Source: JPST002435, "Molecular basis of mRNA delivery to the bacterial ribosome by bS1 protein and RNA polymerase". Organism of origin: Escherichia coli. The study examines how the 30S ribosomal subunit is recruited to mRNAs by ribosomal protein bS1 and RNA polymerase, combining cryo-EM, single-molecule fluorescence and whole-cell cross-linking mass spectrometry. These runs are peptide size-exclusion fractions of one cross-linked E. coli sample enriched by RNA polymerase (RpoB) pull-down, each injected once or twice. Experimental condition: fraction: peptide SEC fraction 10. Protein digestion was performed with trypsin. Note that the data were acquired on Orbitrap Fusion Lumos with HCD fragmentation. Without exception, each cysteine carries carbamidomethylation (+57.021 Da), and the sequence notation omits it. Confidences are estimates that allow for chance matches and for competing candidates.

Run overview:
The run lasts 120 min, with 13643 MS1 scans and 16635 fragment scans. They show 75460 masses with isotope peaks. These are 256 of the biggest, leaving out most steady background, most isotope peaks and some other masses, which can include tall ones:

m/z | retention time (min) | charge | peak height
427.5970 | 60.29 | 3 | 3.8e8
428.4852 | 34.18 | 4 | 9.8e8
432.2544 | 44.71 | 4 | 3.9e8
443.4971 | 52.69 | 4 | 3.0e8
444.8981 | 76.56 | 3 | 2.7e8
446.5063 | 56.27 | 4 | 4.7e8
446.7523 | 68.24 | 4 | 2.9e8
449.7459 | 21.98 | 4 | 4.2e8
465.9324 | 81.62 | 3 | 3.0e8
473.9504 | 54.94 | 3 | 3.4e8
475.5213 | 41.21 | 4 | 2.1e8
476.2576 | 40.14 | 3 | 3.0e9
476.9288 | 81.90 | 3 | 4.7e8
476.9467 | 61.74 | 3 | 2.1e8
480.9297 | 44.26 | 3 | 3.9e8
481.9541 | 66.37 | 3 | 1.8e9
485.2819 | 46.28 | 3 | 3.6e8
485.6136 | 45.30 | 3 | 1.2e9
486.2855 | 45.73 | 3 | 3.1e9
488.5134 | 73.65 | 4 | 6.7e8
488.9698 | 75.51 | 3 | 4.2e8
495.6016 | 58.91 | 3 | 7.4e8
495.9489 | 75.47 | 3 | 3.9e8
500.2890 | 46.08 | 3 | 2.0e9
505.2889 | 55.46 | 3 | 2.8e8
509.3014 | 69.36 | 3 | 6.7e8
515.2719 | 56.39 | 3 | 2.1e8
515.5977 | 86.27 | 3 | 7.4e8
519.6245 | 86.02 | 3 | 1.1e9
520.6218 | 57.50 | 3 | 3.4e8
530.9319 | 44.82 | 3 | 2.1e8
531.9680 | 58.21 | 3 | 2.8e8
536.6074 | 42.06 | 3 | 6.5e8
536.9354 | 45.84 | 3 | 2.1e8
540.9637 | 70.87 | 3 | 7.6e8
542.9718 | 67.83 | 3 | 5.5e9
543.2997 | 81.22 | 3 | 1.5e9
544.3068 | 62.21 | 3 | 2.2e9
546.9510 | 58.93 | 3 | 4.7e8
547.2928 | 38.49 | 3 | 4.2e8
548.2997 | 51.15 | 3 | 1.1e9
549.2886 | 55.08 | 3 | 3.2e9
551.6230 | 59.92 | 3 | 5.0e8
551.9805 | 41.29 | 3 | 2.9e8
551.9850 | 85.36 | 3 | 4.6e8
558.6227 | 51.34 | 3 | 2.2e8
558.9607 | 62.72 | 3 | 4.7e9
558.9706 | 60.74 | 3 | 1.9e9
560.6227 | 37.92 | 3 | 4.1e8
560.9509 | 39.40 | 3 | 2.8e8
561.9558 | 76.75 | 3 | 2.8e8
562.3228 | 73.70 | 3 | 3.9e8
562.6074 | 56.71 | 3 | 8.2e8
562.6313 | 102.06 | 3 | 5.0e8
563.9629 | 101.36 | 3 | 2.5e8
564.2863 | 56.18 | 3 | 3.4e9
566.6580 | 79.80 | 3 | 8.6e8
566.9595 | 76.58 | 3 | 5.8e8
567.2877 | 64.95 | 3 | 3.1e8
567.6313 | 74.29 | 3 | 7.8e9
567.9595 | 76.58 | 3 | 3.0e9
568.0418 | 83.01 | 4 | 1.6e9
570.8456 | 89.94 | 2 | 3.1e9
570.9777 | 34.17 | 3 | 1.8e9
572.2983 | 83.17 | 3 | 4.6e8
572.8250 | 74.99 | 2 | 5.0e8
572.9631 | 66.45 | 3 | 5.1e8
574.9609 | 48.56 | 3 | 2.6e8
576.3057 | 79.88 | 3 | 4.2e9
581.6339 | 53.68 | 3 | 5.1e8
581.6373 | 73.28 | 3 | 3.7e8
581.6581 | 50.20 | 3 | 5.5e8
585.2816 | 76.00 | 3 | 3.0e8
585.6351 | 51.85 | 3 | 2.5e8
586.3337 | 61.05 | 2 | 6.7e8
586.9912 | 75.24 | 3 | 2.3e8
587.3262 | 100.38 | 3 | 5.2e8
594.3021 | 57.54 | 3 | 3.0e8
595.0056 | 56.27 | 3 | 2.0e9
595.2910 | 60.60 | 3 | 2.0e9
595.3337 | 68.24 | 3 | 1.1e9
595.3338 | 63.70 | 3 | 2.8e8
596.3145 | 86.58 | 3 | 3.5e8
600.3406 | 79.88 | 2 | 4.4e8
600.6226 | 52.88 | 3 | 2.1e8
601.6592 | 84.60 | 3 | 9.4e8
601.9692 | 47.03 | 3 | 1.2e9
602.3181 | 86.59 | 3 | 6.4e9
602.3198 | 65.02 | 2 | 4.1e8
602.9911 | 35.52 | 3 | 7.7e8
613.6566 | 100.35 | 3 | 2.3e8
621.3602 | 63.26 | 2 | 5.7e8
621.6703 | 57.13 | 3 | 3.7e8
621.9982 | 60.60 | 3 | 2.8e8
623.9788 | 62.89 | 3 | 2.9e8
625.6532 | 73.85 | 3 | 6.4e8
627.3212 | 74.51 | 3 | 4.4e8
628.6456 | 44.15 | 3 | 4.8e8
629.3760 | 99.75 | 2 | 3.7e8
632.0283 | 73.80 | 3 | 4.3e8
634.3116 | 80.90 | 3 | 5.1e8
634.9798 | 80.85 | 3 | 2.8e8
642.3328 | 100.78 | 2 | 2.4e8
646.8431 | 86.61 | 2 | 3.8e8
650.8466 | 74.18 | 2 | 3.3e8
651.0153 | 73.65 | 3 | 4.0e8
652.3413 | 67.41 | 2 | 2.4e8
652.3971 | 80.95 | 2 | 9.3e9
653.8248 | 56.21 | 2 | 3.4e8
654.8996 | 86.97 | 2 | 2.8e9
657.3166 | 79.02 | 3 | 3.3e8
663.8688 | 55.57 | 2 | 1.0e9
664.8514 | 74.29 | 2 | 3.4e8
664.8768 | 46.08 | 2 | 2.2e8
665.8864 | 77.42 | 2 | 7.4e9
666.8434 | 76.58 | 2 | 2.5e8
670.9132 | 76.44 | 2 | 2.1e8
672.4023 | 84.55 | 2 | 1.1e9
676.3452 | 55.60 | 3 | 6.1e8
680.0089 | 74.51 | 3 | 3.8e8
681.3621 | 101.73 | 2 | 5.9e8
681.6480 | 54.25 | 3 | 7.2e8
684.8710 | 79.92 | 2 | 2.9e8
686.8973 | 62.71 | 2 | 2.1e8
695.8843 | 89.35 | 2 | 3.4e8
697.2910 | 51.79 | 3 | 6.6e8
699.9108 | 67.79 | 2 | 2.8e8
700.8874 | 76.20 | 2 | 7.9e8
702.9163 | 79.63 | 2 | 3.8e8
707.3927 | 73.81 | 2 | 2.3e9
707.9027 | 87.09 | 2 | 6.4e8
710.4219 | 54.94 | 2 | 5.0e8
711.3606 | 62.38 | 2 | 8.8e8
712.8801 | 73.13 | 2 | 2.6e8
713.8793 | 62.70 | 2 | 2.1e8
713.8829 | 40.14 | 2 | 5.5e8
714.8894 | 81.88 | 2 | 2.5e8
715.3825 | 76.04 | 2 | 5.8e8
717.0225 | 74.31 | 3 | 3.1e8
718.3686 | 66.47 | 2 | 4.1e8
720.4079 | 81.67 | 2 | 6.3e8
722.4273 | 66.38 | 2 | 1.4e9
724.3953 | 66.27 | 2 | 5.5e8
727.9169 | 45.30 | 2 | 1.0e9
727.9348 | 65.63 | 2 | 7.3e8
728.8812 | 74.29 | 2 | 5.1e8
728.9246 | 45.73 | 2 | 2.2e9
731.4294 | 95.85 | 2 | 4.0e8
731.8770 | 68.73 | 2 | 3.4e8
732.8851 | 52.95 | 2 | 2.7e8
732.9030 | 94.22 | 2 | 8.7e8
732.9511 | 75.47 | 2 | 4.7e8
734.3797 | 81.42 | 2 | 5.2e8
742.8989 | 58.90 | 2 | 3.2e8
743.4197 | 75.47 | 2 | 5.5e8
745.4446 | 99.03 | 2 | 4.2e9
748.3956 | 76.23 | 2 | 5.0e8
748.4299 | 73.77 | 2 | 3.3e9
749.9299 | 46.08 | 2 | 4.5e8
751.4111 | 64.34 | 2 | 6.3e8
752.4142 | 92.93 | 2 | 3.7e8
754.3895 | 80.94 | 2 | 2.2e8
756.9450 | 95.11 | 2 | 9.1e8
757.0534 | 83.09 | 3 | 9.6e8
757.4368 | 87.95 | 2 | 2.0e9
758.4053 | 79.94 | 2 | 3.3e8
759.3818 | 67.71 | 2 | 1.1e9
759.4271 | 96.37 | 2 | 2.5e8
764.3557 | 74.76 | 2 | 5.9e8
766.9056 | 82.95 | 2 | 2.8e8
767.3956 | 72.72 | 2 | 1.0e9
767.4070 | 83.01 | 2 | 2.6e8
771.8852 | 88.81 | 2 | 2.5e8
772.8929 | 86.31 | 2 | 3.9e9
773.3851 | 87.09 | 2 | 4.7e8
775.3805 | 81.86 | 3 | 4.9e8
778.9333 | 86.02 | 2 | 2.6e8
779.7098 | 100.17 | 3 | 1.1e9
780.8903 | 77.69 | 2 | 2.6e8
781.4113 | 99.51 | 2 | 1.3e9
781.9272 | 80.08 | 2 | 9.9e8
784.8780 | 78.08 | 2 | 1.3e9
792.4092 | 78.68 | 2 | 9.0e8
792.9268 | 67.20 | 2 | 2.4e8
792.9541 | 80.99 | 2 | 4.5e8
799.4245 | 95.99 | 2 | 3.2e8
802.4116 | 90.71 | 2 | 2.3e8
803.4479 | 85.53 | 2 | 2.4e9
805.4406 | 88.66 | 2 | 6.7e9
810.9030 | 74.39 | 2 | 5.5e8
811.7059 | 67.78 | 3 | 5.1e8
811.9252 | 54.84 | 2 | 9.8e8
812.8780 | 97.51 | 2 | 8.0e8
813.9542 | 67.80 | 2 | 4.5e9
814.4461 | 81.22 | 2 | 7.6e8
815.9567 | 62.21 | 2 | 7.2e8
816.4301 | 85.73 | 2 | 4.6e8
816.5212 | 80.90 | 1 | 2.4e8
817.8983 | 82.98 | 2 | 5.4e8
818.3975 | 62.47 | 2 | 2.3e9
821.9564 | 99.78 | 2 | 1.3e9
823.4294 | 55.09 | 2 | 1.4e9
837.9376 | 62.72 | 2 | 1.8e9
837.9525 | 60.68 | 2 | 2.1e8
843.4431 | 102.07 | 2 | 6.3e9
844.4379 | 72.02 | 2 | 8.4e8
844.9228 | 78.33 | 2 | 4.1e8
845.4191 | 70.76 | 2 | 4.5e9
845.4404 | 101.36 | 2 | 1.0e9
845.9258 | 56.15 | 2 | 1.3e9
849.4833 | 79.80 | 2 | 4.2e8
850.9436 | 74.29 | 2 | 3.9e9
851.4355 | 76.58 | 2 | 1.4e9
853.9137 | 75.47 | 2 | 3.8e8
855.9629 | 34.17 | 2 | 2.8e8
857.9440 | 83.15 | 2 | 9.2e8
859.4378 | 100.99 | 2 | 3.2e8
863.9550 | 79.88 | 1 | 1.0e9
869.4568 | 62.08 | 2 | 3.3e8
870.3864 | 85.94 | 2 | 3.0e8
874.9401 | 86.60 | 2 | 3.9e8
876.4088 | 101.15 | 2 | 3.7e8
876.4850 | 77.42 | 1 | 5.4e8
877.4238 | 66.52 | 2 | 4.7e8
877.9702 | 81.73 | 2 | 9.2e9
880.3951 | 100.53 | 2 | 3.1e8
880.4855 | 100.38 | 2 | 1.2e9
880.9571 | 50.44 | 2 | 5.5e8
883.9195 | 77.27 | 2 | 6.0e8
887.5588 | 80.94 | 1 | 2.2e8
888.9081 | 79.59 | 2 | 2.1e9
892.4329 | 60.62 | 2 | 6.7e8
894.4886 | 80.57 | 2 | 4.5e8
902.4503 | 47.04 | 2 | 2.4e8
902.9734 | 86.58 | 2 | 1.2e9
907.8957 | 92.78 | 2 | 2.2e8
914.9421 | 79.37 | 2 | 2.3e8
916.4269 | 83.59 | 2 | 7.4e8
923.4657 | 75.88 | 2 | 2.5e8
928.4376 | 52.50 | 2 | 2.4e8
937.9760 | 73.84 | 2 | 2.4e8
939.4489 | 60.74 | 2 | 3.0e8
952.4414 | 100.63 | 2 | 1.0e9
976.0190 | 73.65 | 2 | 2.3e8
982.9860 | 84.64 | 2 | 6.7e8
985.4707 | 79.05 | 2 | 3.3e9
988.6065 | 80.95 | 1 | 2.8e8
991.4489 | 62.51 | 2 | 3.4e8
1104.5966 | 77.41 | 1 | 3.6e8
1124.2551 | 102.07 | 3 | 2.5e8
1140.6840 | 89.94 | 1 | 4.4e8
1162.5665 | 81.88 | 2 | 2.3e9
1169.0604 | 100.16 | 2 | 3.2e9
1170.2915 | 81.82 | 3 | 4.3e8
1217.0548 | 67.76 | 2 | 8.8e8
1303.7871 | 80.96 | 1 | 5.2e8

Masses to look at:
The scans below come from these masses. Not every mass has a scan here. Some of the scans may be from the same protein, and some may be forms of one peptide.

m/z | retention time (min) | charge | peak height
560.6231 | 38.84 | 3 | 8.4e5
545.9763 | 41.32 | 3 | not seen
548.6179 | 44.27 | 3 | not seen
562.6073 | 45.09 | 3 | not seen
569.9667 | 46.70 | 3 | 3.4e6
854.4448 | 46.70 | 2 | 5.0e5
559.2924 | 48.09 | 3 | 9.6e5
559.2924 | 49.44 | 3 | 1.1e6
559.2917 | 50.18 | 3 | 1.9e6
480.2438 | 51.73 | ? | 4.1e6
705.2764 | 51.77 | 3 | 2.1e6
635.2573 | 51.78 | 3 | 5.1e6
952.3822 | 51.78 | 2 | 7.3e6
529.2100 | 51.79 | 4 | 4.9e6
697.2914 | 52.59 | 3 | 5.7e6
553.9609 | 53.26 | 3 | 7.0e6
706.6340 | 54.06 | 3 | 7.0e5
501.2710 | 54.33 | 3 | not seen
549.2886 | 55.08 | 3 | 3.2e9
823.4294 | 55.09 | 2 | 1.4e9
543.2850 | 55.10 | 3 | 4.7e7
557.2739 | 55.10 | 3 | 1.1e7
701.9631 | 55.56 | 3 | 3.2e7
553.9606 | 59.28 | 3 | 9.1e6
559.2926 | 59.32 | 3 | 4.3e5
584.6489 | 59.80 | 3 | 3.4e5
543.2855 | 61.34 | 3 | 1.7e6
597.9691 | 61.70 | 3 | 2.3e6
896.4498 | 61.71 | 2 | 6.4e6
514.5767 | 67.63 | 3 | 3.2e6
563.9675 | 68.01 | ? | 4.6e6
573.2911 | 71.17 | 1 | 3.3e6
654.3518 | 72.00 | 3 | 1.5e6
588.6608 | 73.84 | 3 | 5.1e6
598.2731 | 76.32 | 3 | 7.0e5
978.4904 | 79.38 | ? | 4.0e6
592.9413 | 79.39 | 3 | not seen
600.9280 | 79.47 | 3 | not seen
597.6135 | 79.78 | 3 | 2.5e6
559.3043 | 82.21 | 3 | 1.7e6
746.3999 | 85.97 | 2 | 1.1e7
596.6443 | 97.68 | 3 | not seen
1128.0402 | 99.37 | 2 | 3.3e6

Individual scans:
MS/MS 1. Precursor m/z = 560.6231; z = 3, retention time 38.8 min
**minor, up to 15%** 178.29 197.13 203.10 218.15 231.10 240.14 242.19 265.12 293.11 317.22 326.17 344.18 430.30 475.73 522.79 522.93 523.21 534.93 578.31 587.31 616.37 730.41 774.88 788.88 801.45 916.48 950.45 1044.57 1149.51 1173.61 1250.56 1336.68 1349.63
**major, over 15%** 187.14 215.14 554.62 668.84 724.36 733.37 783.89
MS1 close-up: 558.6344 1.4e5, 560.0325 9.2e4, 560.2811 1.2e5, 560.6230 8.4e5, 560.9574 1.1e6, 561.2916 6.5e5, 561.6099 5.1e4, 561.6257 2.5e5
Peak annotations: 218.15: y2, 317.22: y3, 430.30: y4, 616.37: y6, 730.41: y7, 801.45: y8, 916.48: y9, 1044.57: y10, 522.79: y10^2, 1173.61: y11, 587.31: y11^2, 1336.68: y12, 668.84: y12^2, 733.37: y13^2, 783.89: y14^2, 522.93: y14^3, 215.14: b2, 344.18: b3, 950.45: b8, 475.73: b8^2, 1250.56: b11, 578.31: y11-H2O^2, 724.36: y13-H2O^2, 774.88: y14-H2O^2, 197.13: b2-H2O, 326.17: b3-H2O, 187.14: a2, 554.62: prec-H2O^3, 203.10: TE-CO internal, 231.10: TE internal, 265.12: EY-CO internal, 293.11: EY internal, 523.21: TEYE internal
Interpretation: ITEYEKDANGELVAK
P(correct): 99%
Lower-ranked matches: n/a

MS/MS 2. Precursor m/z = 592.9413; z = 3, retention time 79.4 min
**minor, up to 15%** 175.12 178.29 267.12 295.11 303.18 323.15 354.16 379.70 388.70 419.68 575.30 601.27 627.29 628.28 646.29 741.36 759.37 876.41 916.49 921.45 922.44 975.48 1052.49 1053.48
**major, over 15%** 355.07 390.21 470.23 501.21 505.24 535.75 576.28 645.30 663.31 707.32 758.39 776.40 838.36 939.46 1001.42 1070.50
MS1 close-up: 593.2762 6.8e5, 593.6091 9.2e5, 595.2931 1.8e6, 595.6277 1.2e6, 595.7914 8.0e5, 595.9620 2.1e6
Peak annotations: 175.12: y1, 303.18: y3, 390.21: y4, 505.24: y5, 707.32: y7, 354.16: y7^2, 838.36: y8, 419.68: y8^2, 1001.42: y9, 501.21: y9^2, 601.27: y11^2, 576.28: b5, 663.31: b6, 776.40: b7, 939.46: b8, 1070.50: b9, 645.30: b6-H2O, 646.29: b6-NH3, 758.39: b7-H2O, 759.37: b7-NH3, 921.45: b8-H2O, 922.44: b8-NH3, 1052.49: b9-H2O, 1053.48: b9-NH3, 267.12: YM-CO internal, 295.11: YM internal
Interpretation: QVSFNSIYMMADSGAR
P(correct): 99%
Lower-ranked matches: n/a

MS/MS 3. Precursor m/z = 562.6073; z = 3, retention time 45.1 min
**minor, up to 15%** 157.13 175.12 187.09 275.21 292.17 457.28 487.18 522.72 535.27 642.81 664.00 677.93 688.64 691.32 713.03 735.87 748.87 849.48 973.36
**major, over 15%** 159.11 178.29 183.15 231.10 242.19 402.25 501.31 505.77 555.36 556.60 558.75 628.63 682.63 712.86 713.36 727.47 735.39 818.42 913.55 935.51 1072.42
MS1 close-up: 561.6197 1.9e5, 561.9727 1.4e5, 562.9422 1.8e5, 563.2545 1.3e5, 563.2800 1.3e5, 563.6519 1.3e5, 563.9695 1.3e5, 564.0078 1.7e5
Peak annotations: 275.21: y2, 501.31: y4, 642.81: y11^2, 735.87: y13^2, 973.36: b10, 1072.42: b11, 556.60: prec-H2O^3
Interpretation: SGASVGIDDM(+15.99)VIPEKK plus an aluminium ion in place of three protons (+23.958 Da), site not determined
P(correct): 40%
Lower-ranked matches: something unlisted [60%]

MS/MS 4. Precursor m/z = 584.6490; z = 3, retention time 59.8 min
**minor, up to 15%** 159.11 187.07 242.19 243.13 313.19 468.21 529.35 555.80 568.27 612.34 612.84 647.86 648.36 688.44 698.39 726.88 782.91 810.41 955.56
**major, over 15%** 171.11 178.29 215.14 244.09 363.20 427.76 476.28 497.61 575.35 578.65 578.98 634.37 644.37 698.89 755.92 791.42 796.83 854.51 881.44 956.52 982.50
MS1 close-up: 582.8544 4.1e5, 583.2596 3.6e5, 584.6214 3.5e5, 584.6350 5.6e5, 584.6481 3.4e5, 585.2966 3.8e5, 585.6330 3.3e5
Peak annotations: 810.41: y7, 881.44: y8, 982.50: y9, 555.80: y10^2, 612.34: y11^2, 647.86: y12^2, 698.39: y13^2, 791.42: y15^2, 171.11: b2, 578.65: prec-H2O^3, 578.98: prec-H2O^3 isotope, 612.84: y11^2 isotope, 648.36: y12^2 isotope, 698.89: y13^2 isotope
Interpretation: GLADTALKTANSGYLTR
P(correct): 99%
Lower-ranked matches: n/a

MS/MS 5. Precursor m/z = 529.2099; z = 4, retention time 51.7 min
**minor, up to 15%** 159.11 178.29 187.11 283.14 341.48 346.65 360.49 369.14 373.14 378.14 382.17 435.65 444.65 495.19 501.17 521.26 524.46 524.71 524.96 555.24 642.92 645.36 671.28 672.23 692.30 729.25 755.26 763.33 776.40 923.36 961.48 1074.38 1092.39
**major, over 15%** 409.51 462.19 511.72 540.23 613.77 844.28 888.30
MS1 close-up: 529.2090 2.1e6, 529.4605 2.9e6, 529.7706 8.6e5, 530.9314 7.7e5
Peak annotations: 555.24: y4, 692.30: y5, 346.65: y5^2, 763.33: y6, 382.17: y6^2, 923.36: y7, 462.19: y7^2, 511.72: y8^2, 341.48: y8^3, 540.23: y9^2, 360.49: y9^3, 613.77: y10^2, 409.51: y10^3, 671.28: y11^2, 187.11: b2, 672.23: b6, 888.30: b8, 1092.39: b10, 755.26: b7-H2O, 1074.38: b10-H2O, 159.11: a2, 524.71: prec-H2O^4, 369.14: CAH internal, 524.96: prec-H2O^4 isotope
Interpretation: SVVSCDTDFGVCAHCYGR with an aluminium ion in place of three protons (+23.958 Da) (unlocalised)
P(correct): 90%
Lower-ranked matches: n/a

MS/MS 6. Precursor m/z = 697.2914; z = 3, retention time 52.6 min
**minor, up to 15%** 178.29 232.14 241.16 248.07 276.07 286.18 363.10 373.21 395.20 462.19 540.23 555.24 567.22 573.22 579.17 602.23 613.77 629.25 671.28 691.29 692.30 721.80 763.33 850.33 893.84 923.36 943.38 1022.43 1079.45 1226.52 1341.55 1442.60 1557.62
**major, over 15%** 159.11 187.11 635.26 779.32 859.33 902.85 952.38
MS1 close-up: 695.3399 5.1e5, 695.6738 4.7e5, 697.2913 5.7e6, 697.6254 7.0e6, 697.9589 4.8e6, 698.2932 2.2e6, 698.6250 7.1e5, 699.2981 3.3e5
Against scan 5, the neutral mass is about 23.96 Da lighter. Recurring here: scan 5's y4, y5, y6, y7, y7^2, y9^2, y10^2 and y11^2.
Peak annotations: 232.14: y2, 395.20: y3, 555.24: y4, 692.30: y5, 763.33: y6, 923.36: y7, 462.19: y7^2, 1022.43: y8, 1079.45: y9, 540.23: y9^2, 1226.52: y10, 613.77: y10^2, 1341.55: y11, 671.28: y11^2, 1442.60: y12, 721.80: y12^2, 1557.62: y13, 779.32: y13^2, 859.33: y14^2, 902.85: y15^2, 602.23: y15^3, 952.38: y16^2, 635.26: y16^3, 187.11: b2, 286.18: b3, 373.21: b4, 850.33: y14-H2O^2, 893.84: y15-H2O^2, 943.38: y16-H2O^2, 159.11: a2, 691.29: prec-H2O^3, 248.07: SC internal, 276.07: CD internal, 363.10: SCD internal
Interpretation: SVVSCDTDFGVCAHCYGR
P(correct): 99%
Lower-ranked matches: n/a

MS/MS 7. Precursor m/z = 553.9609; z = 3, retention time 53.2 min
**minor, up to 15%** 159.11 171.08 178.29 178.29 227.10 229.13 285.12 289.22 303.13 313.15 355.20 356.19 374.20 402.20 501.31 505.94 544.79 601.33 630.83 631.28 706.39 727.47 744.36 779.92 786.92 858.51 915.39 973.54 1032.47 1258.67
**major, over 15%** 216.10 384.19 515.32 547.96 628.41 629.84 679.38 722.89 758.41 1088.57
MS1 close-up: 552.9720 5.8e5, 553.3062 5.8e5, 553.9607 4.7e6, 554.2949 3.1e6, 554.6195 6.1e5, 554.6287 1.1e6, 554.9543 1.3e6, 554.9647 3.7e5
Peak annotations: 289.22: y2, 515.32: y4, 628.41: y5, 727.47: y6, 858.51: y7, 973.54: y8, 1088.57: y9, 544.79: y9^2, 601.33: y10^2, 1258.67: y11, 629.84: y11^2, 679.38: y12^2, 722.89: y13^2, 758.41: y14^2, 505.94: y14^3, 786.92: y15^2, 216.10: b3, 303.13: b4, 402.20: b5, 1032.47: b11, 285.12: b4-H2O, 384.19: b5-H2O, 915.39: b10-H2O, 374.20: a5, 547.96: prec-H2O^3, 227.10: PE internal
Interpretation: SGASVGIDDMVIPEK(+14.02)K
P(correct): 50%
Lower-ranked matches: SGASVGIDDMVIPE(+14.02)KK [35%]; something unlisted [15%]
The site of the modification is ambiguous.

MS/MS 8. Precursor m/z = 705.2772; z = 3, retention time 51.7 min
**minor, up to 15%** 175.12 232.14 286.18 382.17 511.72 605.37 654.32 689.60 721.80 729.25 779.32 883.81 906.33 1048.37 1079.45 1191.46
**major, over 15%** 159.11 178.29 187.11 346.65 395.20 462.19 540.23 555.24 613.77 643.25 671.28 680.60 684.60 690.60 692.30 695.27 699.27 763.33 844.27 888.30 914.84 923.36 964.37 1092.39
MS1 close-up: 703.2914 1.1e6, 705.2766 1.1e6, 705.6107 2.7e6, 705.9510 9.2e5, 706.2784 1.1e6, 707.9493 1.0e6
The same neutral mass as scan 5, at another charge and at about the same time. Shared peaks include that scan's y6, y6^2, y7, y7^2, y8^2, y9^2, y10^2 and y11^2.
Peak annotations: 175.12: y1, 232.14: y2, 395.20: y3, 555.24: y4, 692.30: y5, 346.65: y5^2, 763.33: y6, 382.17: y6^2, 923.36: y7, 462.19: y7^2, 511.72: y8^2, 1079.45: y9, 540.23: y9^2, 613.77: y10^2, 671.28: y11^2, 721.80: y12^2, 914.84: y15^2, 964.37: y16^2, 643.25: y16^3, 187.11: b2, 286.18: b3, 888.30: b8, 1092.39: b10, 1191.46: b11, 906.33: y7-NH3, 159.11: a2, 699.27: prec-H2O^3
Interpretation: SVVSCDTDFGVCAHCYGR + an aluminium ion in place of three protons (+23.958 Da) (site open)
P(correct): 90%
Lower-ranked matches: n/a

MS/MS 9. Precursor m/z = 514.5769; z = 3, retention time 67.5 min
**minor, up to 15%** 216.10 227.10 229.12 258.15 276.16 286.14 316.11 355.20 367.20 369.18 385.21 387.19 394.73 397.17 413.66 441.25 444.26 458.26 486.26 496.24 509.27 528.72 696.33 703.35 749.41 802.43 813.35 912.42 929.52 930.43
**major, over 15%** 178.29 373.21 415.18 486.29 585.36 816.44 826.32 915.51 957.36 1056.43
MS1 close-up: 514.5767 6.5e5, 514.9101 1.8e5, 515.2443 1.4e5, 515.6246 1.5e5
Peak annotations: 276.16: y2, 373.21: y3, 486.29: y4, 585.36: y5, 216.10: b3, 826.32: b9, 957.36: b10, 1056.43: b11, 258.15: y2-H2O, 355.20: y3-H2O, 227.10: PE internal, 441.25: MVIP internal
Interpretation: SGASVGIDDMVIPEK with an aluminium ion in place of three protons (+23.958 Da) (unlocalised)
P(correct): 40%
Lower-ranked matches: something unlisted [60%]

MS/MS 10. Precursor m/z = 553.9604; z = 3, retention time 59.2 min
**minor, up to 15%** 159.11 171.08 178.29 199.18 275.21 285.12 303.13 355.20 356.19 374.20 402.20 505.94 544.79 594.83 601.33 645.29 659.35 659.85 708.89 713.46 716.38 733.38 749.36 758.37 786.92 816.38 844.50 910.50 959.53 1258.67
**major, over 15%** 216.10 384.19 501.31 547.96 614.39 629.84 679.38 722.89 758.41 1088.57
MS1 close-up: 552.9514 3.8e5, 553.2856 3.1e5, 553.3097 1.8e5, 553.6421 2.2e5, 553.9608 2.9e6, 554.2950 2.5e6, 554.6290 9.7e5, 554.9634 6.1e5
Peak annotations: no assignments
Interpretation: no reliable match

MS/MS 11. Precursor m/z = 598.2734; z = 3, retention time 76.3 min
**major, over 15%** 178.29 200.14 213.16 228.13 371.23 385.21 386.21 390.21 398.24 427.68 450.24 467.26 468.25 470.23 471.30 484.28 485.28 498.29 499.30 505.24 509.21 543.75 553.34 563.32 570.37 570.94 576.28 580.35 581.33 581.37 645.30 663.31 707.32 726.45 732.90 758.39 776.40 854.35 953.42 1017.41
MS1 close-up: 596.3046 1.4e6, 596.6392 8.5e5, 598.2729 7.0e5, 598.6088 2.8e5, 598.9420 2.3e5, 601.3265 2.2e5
Against scan 2, the neutral mass is about 16.00 Da heavier. The peaks in common include that scan's b5, b6, b7, y4, y5 and y7. Shifted by that mass, divided by the ion's charge: scan 2's y8 to 854.35, y8^2 to 427.68, y9 to 1017.41, y9^2 to 509.21.
Peak annotations: 390.21: y4, 505.24: y5, 707.32: y7, 854.35: y8, 427.68: y8^2, 1017.41: y9, 509.21: y9^2, 228.13: b2, 576.28: b5, 663.31: b6, 776.40: b7, 953.42: y9-CH4SO, 645.30: b6-H2O, 758.39: b7-H2O, 200.14: a2
Interpretation: QVSFNSIYM(+15.99)MADSGAR
P(correct): 99%
Lower-ranked matches: n/a

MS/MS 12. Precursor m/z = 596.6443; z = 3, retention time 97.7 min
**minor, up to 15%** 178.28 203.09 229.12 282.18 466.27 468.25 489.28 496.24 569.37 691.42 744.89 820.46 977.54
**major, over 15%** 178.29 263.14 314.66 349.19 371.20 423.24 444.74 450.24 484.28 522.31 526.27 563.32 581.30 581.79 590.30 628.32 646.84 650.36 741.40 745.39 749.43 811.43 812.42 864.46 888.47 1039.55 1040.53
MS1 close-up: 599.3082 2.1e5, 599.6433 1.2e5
Peak annotations: 628.32: y6, 314.66: y6^2, 741.40: y7, 371.20: y7^2, 888.47: y8, 444.74: y8^2, 526.27: y9^2, 590.30: y10^2, 646.84: y11^2, 744.89: y13^2, 496.24: b5, 581.30: y10-H2O^2, 581.79: y10-NH3^2, 468.25: a5
Interpretation: EGLN(-17.03)VLQYFISTHGAR
P(correct): 40%
Lower-ranked matches: something unlisted [60%]

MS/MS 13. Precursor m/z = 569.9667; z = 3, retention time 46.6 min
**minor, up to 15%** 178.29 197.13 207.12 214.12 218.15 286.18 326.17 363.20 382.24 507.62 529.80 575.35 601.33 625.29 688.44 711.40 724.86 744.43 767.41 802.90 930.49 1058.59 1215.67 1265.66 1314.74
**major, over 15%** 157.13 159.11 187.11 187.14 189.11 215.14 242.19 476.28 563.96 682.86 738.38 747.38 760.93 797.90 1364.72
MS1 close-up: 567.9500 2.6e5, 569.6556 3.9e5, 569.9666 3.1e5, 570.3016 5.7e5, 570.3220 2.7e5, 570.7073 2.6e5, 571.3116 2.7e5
Against scan 1, the neutral mass is about 28.03 Da heavier. Recurring here: that scan's b2 and y2. Shifted by that mass, divided by the ion's charge: scan 1's y11^2 to 601.33, y12^2 to 682.86, y13^2 to 747.38, y14^2 to 797.90.
Peak annotations: 218.15: y2, 159.11: y3^2, 744.43: y7, 930.49: y9, 1058.59: y10, 529.80: y10^2, 601.33: y11^2, 682.86: y12^2, 747.38: y13^2, 797.90: y14^2, 215.14: b2, 738.38: y13-H2O^2, 197.13: b2-H2O, 326.17: b3-H2O, 187.14: a2, 563.96: prec-H2O^3
Interpretation: ITEYE(+14.02)KDANGE(+14.02)LVAK
P(correct): 90%
Lower-ranked matches: n/a

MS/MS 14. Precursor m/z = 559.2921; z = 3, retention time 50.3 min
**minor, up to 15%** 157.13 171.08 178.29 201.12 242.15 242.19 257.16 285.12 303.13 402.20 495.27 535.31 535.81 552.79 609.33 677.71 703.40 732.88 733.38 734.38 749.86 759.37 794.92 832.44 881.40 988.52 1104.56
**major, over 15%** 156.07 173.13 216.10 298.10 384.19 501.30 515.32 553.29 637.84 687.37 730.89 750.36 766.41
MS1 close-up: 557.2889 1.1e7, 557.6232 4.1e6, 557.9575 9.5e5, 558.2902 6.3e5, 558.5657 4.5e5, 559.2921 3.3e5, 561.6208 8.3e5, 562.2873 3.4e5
Peak annotations: 515.32: y4, 495.27: y8^2, 1104.56: y9, 552.79: y9^2, 609.33: y10^2, 637.84: y11^2, 687.37: y12^2, 730.89: y13^2, 766.41: y14^2, 794.92: y15^2, 216.10: b3, 303.13: b4, 402.20: b5, 201.12: y3-NH3^2, 285.12: b4-H2O, 384.19: b5-H2O, 553.29: prec-H2O^3
Interpretation: SGASVGIDDM(+15.99)VIPE(+14.02)KK
P(correct): 55%
Lower-ranked matches: SGASVGIDD(+14.02)M(+15.99)VIPEKK [20%]; SGASVGIDDM(+15.99)VIPEK(+14.02)K [5%]; something unlisted [20%]
The site of the modification is ambiguous.

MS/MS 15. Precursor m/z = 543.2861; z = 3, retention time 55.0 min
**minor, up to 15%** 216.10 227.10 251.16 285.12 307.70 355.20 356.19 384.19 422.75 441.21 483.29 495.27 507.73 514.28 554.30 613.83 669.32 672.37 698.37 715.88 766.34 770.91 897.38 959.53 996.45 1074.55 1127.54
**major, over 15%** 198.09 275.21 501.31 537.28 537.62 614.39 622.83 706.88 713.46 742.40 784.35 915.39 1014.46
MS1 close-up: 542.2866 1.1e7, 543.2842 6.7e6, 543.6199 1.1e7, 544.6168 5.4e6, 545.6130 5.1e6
Peak annotations: 275.21: y2, 501.31: y4, 251.16: y4^2, 614.39: y5, 307.70: y5^2, 713.46: y6, 422.75: y7^2, 959.53: y8, 1074.55: y9, 622.83: y11^2, 672.37: y12^2, 706.88: y13^2, 742.40: y14^2, 495.27: y14^3, 770.91: y15^2, 514.28: y15^3, 216.10: b3, 285.12: b4, 384.19: b5, 441.21: b6, 554.30: b7, 669.32: b8, 784.35: b9, 915.39: b10, 1014.46: b11, 1127.54: b12, 483.29: y4-H2O, 613.83: y11-H2O^2, 698.37: y13-NH3^2, 198.09: b3-H2O, 766.34: b9-H2O, 897.38: b10-H2O, 996.45: b11-H2O, 356.19: a5, 537.28: prec-H2O^3, 227.10: PE internal, 355.20: PEK internal, 537.62: prec-H2O^3 isotope
Interpretation: SGAS(-18.01)VGIDDMVIPEKK
P(correct): 85%
Lower-ranked matches: something unlisted [15%]

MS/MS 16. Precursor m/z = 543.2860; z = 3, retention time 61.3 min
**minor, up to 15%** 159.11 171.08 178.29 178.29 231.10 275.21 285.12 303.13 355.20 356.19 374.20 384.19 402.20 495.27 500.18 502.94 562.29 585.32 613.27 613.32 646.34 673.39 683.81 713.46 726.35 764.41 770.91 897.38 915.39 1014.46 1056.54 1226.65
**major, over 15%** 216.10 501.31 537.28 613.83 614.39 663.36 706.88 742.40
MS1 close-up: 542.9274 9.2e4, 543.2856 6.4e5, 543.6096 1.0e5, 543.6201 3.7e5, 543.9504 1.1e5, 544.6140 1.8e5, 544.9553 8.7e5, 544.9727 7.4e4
Peak annotations: 275.21: y2, 501.31: y4, 614.39: y5, 713.46: y6, 1056.54: y9, 585.32: y10^2, 1226.65: y11, 613.83: y11^2, 663.36: y12^2, 706.88: y13^2, 742.40: y14^2, 495.27: y14^3, 770.91: y15^2, 216.10: b3, 303.13: b4, 402.20: b5, 915.39: b10, 1014.46: b11, 285.12: b4-H2O, 384.19: b5-H2O, 897.38: b10-H2O, 374.20: a5, 537.28: prec-H2O^3, 355.20: PEK internal
Interpretation: SGASVGID(-18.01)DMVIPEKK
P(correct): 45%
Lower-ranked matches: SGASVGIDD(-18.01)MVIPEKK [45%]
The site of the modification is ambiguous.

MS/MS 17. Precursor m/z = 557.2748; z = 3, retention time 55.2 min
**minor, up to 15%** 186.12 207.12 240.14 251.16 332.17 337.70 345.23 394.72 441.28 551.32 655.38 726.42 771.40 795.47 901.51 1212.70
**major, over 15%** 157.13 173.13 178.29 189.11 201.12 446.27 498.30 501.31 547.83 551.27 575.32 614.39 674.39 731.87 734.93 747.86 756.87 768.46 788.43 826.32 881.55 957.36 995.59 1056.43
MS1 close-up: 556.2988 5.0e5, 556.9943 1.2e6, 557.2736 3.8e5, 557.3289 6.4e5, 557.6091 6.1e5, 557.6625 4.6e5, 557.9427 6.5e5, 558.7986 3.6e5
Peak annotations: 501.31: y4, 251.16: y4^2, 614.39: y5, 826.32: b9, 957.36: b10, 1056.43: b11, 551.27: prec-H2O^3
Interpretation: SGASVGIDDMVIPEKK + an aluminium ion in place of three protons (+23.958 Da) (site open)
P(correct): 40%
Lower-ranked matches: something unlisted [60%]

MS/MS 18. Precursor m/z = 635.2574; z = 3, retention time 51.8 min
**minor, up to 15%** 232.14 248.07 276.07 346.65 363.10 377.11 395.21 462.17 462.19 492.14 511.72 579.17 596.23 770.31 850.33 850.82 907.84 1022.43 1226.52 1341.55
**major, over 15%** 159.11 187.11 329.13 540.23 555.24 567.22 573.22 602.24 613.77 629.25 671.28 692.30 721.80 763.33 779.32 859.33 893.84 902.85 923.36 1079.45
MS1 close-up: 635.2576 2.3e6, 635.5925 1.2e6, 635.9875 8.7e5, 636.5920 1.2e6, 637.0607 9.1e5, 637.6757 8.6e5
Relative to scan 6, this peptide measures about 186.10 Da lighter. The peaks in common include that scan's y10^2, y11, y11^2, y12^2, y13^2, y14^2, y15^2 and y15^3. Moved by the same mass, divided by the ion's charge: that scan's b4 to 187.11 (b2 here), y16^3 to 573.22 (y14^3 here).
Peak annotations: 232.14: y2, 395.21: y3, 555.24: y4, 692.30: y5, 346.65: y5^2, 763.33: y6, 923.36: y7, 462.19: y7^2, 1022.43: y8, 511.72: y8^2, 1079.45: y9, 540.23: y9^2, 1226.52: y10, 613.77: y10^2, 1341.55: y11, 671.28: y11^2, 721.80: y12^2, 779.32: y13^2, 859.33: y14^2, 573.22: y14^3, 902.85: y15^2, 602.24: y15^3, 187.11: b2, 462.17: b4, 770.31: y13-H2O^2, 850.33: y14-H2O^2, 850.82: y14-NH3^2, 893.84: y15-H2O^2, 329.13: b3-H2O, 159.11: a2, 629.25: prec-H2O^3, 248.07: SC internal, 276.07: CD internal, 363.10: SCD internal, 377.11: CDT internal, 492.14: CDTD internal
Interpretation: VSCDTDFGVCAHCYGR
P(correct): 99%
Lower-ranked matches: n/a

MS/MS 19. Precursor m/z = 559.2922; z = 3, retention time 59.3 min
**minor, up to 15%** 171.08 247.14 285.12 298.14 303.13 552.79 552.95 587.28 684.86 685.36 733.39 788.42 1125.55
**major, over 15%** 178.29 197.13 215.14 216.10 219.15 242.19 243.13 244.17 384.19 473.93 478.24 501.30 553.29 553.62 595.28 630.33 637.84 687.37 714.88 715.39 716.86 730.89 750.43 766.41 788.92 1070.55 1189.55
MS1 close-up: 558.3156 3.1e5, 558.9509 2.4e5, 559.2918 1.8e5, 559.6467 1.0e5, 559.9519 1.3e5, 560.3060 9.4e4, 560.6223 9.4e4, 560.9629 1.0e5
Peak annotations: no assignments
Interpretation: no confident match

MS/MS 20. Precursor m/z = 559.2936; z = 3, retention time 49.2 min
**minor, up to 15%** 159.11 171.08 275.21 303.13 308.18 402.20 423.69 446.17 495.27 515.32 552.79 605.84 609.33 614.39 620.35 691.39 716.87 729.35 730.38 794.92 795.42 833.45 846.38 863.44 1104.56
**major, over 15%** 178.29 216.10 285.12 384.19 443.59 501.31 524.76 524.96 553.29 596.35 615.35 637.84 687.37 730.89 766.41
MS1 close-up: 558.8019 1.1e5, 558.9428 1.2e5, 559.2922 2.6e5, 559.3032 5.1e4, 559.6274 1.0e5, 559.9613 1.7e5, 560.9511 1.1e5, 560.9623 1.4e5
Peak annotations: no assignments
Interpretation: no reliable match

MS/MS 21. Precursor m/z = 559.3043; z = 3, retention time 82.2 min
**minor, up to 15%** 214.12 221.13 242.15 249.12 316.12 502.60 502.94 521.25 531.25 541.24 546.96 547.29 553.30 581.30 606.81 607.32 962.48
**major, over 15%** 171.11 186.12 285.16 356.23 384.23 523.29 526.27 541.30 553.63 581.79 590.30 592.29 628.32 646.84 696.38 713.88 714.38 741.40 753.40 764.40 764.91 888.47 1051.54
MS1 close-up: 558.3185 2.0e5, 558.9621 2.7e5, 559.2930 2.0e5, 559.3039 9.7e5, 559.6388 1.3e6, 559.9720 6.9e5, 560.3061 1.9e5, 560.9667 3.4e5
Peak annotations: 628.32: y6, 741.40: y7, 888.47: y8, 1051.54: y9, 526.27: y9^2, 590.30: y10^2, 646.84: y11^2, 696.38: y12^2, 753.40: y13^2, 502.60: y13^3, 171.11: b2, 285.16: b3, 384.23: b4, 581.30: y10-H2O^2, 581.79: y10-NH3^2, 356.23: a4, 553.30: prec-H2O^3, 553.63: prec-NH3^3, 186.12: NV-CO internal, 214.12: NV internal, 242.15: LQ internal, 502.94: y13^3 isotope
Interpretation: GLNVLQYFISTHGAR
P(correct): 99%
Lower-ranked matches: n/a

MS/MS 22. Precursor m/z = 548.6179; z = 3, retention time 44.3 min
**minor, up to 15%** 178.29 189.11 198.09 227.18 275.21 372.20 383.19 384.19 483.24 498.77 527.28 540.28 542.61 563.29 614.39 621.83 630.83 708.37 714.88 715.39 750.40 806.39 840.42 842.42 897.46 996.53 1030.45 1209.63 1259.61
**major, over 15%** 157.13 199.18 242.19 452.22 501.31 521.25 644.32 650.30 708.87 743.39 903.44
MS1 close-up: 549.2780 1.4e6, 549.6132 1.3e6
Peak annotations: 275.21: y2, 501.31: y4, 614.39: y5, 630.83: y11^2, 714.88: y13^2, 750.40: y14^2, 384.19: b5, 1030.45: b11, 621.83: y11-H2O^2, 198.09: b3-H2O, 527.28: prec-CH4SO^3, 542.61: prec-H2O^3
Interpretation: SGAS(-18.01)VGIDDM(+15.99)VIPEKK
P(correct): 15%
Lower-ranked matches: SGASVGID(-18.01)DM(+15.99)VIPEKK [10%]; SGASVGIDD(-18.01)M(+15.99)VIPEKK [10%]; something unlisted [65%]
The site of the modification is ambiguous.

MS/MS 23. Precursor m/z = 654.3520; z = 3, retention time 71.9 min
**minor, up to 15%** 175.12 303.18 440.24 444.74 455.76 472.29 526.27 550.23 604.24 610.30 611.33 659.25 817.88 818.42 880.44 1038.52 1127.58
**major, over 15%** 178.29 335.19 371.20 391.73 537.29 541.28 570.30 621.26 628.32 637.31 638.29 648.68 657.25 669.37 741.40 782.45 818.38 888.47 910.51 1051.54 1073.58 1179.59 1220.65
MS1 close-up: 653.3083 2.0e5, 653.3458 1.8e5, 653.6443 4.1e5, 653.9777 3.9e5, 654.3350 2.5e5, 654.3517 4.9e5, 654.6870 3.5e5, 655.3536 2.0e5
Compared with scan 21, the neutral mass is about 285.14 Da heavier. Shared peaks include scan 21's y6, y7, y8, y9 and y9^2. Shifted by that mass: that scan's b3 to 570.30 (b5 here), b4 to 669.37 (b6 here).
Peak annotations: 175.12: y1, 303.18: y3, 440.24: y4, 541.28: y5, 628.32: y6, 741.40: y7, 371.20: y7^2, 888.47: y8, 444.74: y8^2, 1051.54: y9, 526.27: y9^2, 1179.59: y10, 570.30: b5, 669.37: b6, 335.19: b6^2, 782.45: b7, 391.73: b7^2, 910.51: b8, 455.76: b8^2, 1073.58: b9, 537.29: b9^2, 1220.65: b10, 648.68: prec-NH3^3
Interpretation: REGLNVLQYFISTHGAR
P(correct): 99%
Lower-ranked matches: n/a

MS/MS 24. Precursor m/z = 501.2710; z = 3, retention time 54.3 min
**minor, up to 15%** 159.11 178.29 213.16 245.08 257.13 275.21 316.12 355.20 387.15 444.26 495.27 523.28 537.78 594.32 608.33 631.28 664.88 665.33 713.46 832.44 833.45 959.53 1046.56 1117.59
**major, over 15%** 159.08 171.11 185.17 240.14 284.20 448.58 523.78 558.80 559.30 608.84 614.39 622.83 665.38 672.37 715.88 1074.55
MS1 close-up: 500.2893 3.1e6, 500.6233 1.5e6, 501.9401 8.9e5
Relative to scan 15, this peptide measures about 126.05 Da lighter. The peaks in common include scan 15's y2, y5, y6, y8, y9, y11^2 and y12^2. Shifted by that mass: scan 15's b4 to 159.08 (b2 here).
Peak annotations: 275.21: y2, 614.39: y5, 713.46: y6, 959.53: y8, 1074.55: y9, 537.78: y9^2, 594.32: y10^2, 622.83: y11^2, 672.37: y12^2, 448.58: y12^3, 715.88: y13^2, 159.08: b2, 240.14: b3-H2O, 495.27: prec-H2O^3, 171.11: GI internal, 185.17: VI-CO internal, 213.16: VI internal, 355.20: PEK internal
Interpretation: ASVGIDDMVIPEKK
P(correct): 99%
Lower-ranked matches: n/a

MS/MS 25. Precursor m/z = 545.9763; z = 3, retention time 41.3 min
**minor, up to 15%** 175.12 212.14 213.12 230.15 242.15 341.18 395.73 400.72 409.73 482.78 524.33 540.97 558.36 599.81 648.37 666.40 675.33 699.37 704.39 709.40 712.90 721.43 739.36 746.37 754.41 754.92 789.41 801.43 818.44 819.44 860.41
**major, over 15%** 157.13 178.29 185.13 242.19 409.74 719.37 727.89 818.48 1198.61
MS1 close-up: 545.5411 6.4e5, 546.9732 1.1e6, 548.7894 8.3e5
Peak annotations: 558.36: y6, 721.43: y7, 818.48: y8, 409.74: y8^2, 648.37: y12^2, 712.90: y13^2, 212.14: b2, 341.18: b3, 719.37: b6, 818.44: b7, 409.73: b7^2, 704.39: y7-NH3, 400.72: b7-H2O^2
Interpretation: T(-18.01)KESYKVPYGAVLAK
P(correct): 30%
Lower-ranked matches: TKE(-18.01)SYKVPYGAVLAK [10%]; something unlisted [60%]
The site of the modification is ambiguous.

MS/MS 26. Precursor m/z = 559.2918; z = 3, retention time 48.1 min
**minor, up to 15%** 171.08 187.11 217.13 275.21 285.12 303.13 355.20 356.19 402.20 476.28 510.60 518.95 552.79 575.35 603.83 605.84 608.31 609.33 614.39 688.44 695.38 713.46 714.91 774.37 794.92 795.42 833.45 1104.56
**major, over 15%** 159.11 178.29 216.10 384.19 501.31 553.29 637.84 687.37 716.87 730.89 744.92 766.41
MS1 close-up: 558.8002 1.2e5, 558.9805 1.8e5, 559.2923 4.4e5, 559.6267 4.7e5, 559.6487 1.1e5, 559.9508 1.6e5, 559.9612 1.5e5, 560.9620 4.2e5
Peak annotations: no assignments
Interpretation: no peptide assigned

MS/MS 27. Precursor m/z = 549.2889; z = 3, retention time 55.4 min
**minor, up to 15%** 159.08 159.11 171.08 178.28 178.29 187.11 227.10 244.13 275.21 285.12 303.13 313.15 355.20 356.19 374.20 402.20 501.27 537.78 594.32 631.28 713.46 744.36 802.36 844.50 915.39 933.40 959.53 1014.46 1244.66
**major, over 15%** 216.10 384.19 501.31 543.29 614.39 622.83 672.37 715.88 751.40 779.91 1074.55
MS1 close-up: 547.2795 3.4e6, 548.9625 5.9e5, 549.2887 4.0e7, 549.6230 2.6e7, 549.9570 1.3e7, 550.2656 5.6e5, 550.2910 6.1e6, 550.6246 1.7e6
Relative to scan 15, the neutral mass is about 18.01 Da heavier. Recurring here: that scan's y2, y4, y5, y6, y8, y9, y11^2 and y12^2. Moved by the same mass, divided by the ion's charge: scan 15's b4 to 303.13, b5 to 402.20, b9 to 802.36, b10 to 933.40, y13^2 to 715.88.
Peak annotations: 275.21: y2, 501.31: y4, 614.39: y5, 713.46: y6, 844.50: y7, 959.53: y8, 1074.55: y9, 537.78: y9^2, 594.32: y10^2, 1244.66: y11, 622.83: y11^2, 672.37: y12^2, 715.88: y13^2, 751.40: y14^2, 501.27: y14^3, 779.91: y15^2, 216.10: b3, 303.13: b4, 402.20: b5, 802.36: b9, 933.40: b10, 285.12: b4-H2O, 384.19: b5-H2O, 915.39: b10-H2O, 1014.46: b11-H2O, 374.20: a5, 543.29: prec-H2O^3, 159.08: AS internal, 159.11: SV-CO internal, 187.11: SV internal, 227.10: PE internal, 244.13: SVG internal, 355.20: PEK internal
Interpretation: SGASVGIDDMVIPEKK
P(correct): 99%
Lower-ranked matches: n/a

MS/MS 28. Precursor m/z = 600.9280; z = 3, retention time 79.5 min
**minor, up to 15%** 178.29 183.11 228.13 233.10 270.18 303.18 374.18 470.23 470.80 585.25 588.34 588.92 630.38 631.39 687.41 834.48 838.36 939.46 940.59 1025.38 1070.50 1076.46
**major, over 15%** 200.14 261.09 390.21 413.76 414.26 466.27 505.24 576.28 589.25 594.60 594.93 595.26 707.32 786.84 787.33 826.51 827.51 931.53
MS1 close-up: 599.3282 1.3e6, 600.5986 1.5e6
Peak annotations: 303.18: y3, 390.21: y4, 1025.38: y9, 787.33: y14^2, 228.13: b2, 576.28: b5, 939.46: b8, 1070.50: b9, 200.14: a2, 594.93: prec-H2O^3, 595.26: prec-H2O^3 isotope
Interpretation: QVSFNSIYMMADSGAR with an aluminium ion in place of three protons (+23.958 Da) (unlocalised)
P(correct): 40%
Lower-ranked matches: something unlisted [60%]

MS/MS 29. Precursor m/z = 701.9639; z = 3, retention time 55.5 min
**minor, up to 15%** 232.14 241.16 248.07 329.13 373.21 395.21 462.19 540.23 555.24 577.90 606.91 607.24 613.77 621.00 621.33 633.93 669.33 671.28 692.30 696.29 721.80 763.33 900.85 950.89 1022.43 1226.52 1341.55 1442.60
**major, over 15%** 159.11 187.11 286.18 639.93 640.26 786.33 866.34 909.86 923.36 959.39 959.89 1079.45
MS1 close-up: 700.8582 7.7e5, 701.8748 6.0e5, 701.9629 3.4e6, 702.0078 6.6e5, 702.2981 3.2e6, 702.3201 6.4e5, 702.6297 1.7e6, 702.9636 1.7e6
Peak annotations: no assignments
Interpretation: unidentified

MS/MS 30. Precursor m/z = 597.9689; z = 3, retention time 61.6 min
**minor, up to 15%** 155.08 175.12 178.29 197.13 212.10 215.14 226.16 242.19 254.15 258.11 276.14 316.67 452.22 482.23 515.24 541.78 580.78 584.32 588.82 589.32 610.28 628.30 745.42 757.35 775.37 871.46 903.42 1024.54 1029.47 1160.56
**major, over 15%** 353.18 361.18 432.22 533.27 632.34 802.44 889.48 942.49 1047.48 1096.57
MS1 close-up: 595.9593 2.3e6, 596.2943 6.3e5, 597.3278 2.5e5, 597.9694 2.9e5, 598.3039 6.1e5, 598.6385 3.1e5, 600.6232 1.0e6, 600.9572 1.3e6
Peak annotations: 175.12: y1, 361.18: y3, 432.22: y4, 533.27: y5, 632.34: y6, 316.67: y6^2, 745.42: y7, 802.44: y8, 889.48: y9, 628.30: b5, 775.37: b6, 903.42: b7, 1047.48: b9, 1160.56: b10, 353.18: b3-H2O, 482.23: b4-H2O, 610.28: b5-H2O, 757.35: b6-H2O, 1029.47: b9-H2O, 215.14: a2, 258.11: QE internal, 276.14: QF internal
Interpretation: EIQEQFQSGLVTAGER
P(correct): 99%
Lower-ranked matches: n/a

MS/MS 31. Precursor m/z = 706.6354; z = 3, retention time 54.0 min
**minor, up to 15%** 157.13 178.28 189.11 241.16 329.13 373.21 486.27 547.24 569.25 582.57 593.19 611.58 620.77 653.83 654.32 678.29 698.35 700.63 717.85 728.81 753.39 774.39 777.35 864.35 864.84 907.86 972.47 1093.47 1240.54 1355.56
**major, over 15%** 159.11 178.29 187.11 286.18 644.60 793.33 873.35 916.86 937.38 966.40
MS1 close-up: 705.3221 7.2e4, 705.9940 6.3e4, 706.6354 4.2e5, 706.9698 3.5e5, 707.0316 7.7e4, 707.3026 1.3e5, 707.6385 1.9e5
Peak annotations: no assignments
Interpretation: none found

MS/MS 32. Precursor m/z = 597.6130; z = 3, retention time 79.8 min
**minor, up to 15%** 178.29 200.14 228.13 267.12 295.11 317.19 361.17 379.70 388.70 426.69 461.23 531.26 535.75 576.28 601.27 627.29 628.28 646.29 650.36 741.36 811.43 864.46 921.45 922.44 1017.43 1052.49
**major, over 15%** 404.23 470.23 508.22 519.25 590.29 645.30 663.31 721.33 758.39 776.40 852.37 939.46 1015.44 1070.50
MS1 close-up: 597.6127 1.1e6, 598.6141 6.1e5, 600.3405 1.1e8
Against scan 2, this peptide measures about 14.02 Da heavier. Shared peaks include scan 2's b5, b6, b7, b8 and b9. Moved by the same mass, divided by the ion's charge: that scan's y3 to 317.19, y4 to 404.23, y5 to 519.25, y7 to 721.33, y7^2 to 361.17.
Peak annotations: 317.19: y3, 404.23: y4, 519.25: y5, 590.29: y6, 721.33: y7, 361.17: y7^2, 852.37: y8, 426.69: y8^2, 1015.44: y9, 508.22: y9^2, 228.13: b2, 576.28: b5, 663.31: b6, 776.40: b7, 939.46: b8, 1070.50: b9, 645.30: b6-H2O, 646.29: b6-NH3, 758.39: b7-H2O, 921.45: b8-H2O, 922.44: b8-NH3, 1052.49: b9-H2O, 200.14: a2, 267.12: YM-CO internal, 295.11: YM internal
Interpretation: QVSFNSIYMMADSGAR(+14.02)
P(correct): 85%
Lower-ranked matches: something unlisted [15%]

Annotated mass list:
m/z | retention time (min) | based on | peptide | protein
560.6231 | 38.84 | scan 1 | ITEYEKDANGELVAK | rpoC
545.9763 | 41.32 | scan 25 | T(-18.01)KESYKVPYGAVLAK (only a guess) | rpoC, if the peptide is right
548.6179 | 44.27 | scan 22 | SGAS(-18.01)VGIDDM(+15.99)VIPEKK (only a guess) | rpoC, if the peptide is right
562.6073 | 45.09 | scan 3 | SGASVGIDDM(+15.99)VIPEKK + an aluminium ion in place of three protons (+23.958 Da) (site open) (only a guess) | rpoC, if the peptide is right
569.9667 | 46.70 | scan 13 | ITEYE(+14.02)KDANGE(+14.02)LVAK | rpoC
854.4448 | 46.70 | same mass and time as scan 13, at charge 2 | ITEYE(+14.02)KDANGE(+14.02)LVAK | rpoC
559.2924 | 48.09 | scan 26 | unknown | -
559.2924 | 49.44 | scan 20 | unknown | -
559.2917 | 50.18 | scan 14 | SGASVGIDDM(+15.99)VIPE(+14.02)KK (site uncertain) | rpoC
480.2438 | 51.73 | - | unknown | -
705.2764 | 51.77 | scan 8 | SVVSCDTDFGVCAHCYGR, carrying an aluminium ion in place of three protons (+23.958 Da) at an undetermined site | rpoC
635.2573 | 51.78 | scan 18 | VSCDTDFGVCAHCYGR | rpoC
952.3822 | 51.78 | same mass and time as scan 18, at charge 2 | VSCDTDFGVCAHCYGR | rpoC
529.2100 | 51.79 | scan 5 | SVVSCDTDFGVCAHCYGR plus an aluminium ion in place of three protons (+23.958 Da), site not determined | rpoC
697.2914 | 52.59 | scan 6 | SVVSCDTDFGVCAHCYGR | rpoC
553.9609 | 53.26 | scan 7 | SGASVGIDDMVIPEK(+14.02)K (site uncertain) | rpoC
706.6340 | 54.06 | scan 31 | unknown | -
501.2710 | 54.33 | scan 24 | ASVGIDDMVIPEKK | rpoC
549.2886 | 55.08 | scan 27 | SGASVGIDDMVIPEKK | rpoC
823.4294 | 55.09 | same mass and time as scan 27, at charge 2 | SGASVGIDDMVIPEKK | rpoC
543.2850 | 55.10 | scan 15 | SGAS(-18.01)VGIDDMVIPEKK | rpoC
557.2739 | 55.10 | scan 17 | SGASVGIDDMVIPEKK with an aluminium ion in place of three protons (+23.958 Da) (unlocalised) (only a guess) | rpoC, if the peptide is right
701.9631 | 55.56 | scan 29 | unknown | -
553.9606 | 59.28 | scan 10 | unknown | -
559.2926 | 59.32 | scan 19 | unknown | -
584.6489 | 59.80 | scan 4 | GLADTALKTANSGYLTR | rpoC
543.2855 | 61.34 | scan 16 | SGASVGID(-18.01)DMVIPEKK (site uncertain) | rpoC
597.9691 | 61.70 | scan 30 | EIQEQFQSGLVTAGER | rpoC
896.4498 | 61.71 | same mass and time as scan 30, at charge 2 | EIQEQFQSGLVTAGER | rpoC
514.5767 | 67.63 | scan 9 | SGASVGIDDMVIPEK with an aluminium ion in place of three protons (+23.958 Da); the site is not settled (only a guess) | rpoC, if the peptide is right
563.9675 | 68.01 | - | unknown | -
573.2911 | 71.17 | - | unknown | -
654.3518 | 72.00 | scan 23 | REGLNVLQYFISTHGAR | rpoC
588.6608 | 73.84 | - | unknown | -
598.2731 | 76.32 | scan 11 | QVSFNSIYM(+15.99)MADSGAR | rpoC
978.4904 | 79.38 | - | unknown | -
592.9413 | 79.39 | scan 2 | QVSFNSIYMMADSGAR | rpoC
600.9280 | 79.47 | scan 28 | QVSFNSIYMMADSGAR with an aluminium ion in place of three protons (+23.958 Da) (unlocalised) (only a guess) | rpoC, if the peptide is right
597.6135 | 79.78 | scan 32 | QVSFNSIYMMADSGAR(+14.02) | rpoC
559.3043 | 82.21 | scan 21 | GLNVLQYFISTHGAR | rpoC
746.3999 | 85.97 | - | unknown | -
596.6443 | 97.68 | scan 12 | EGLN(-17.03)VLQYFISTHGAR (only a guess) | rpoC, if the peptide is right
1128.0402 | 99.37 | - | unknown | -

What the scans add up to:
- Scans 1, 2, 4, 5, 6, 7, 8, 11, 13, 14, 15, 16, 18, 21, 23, 24, 27, 30 and 32: 10 peptides of DNA-directed RNA polymerase subunit beta' (rpoC, P0A8T8). These scans cover residues 552-566, 635-650, 663-678, 716-731, 764-780, 782-798 and 884-901 of its 1407 residues. Scans 3, 9, 12, 17, 22, 25 and 28 may belong here too.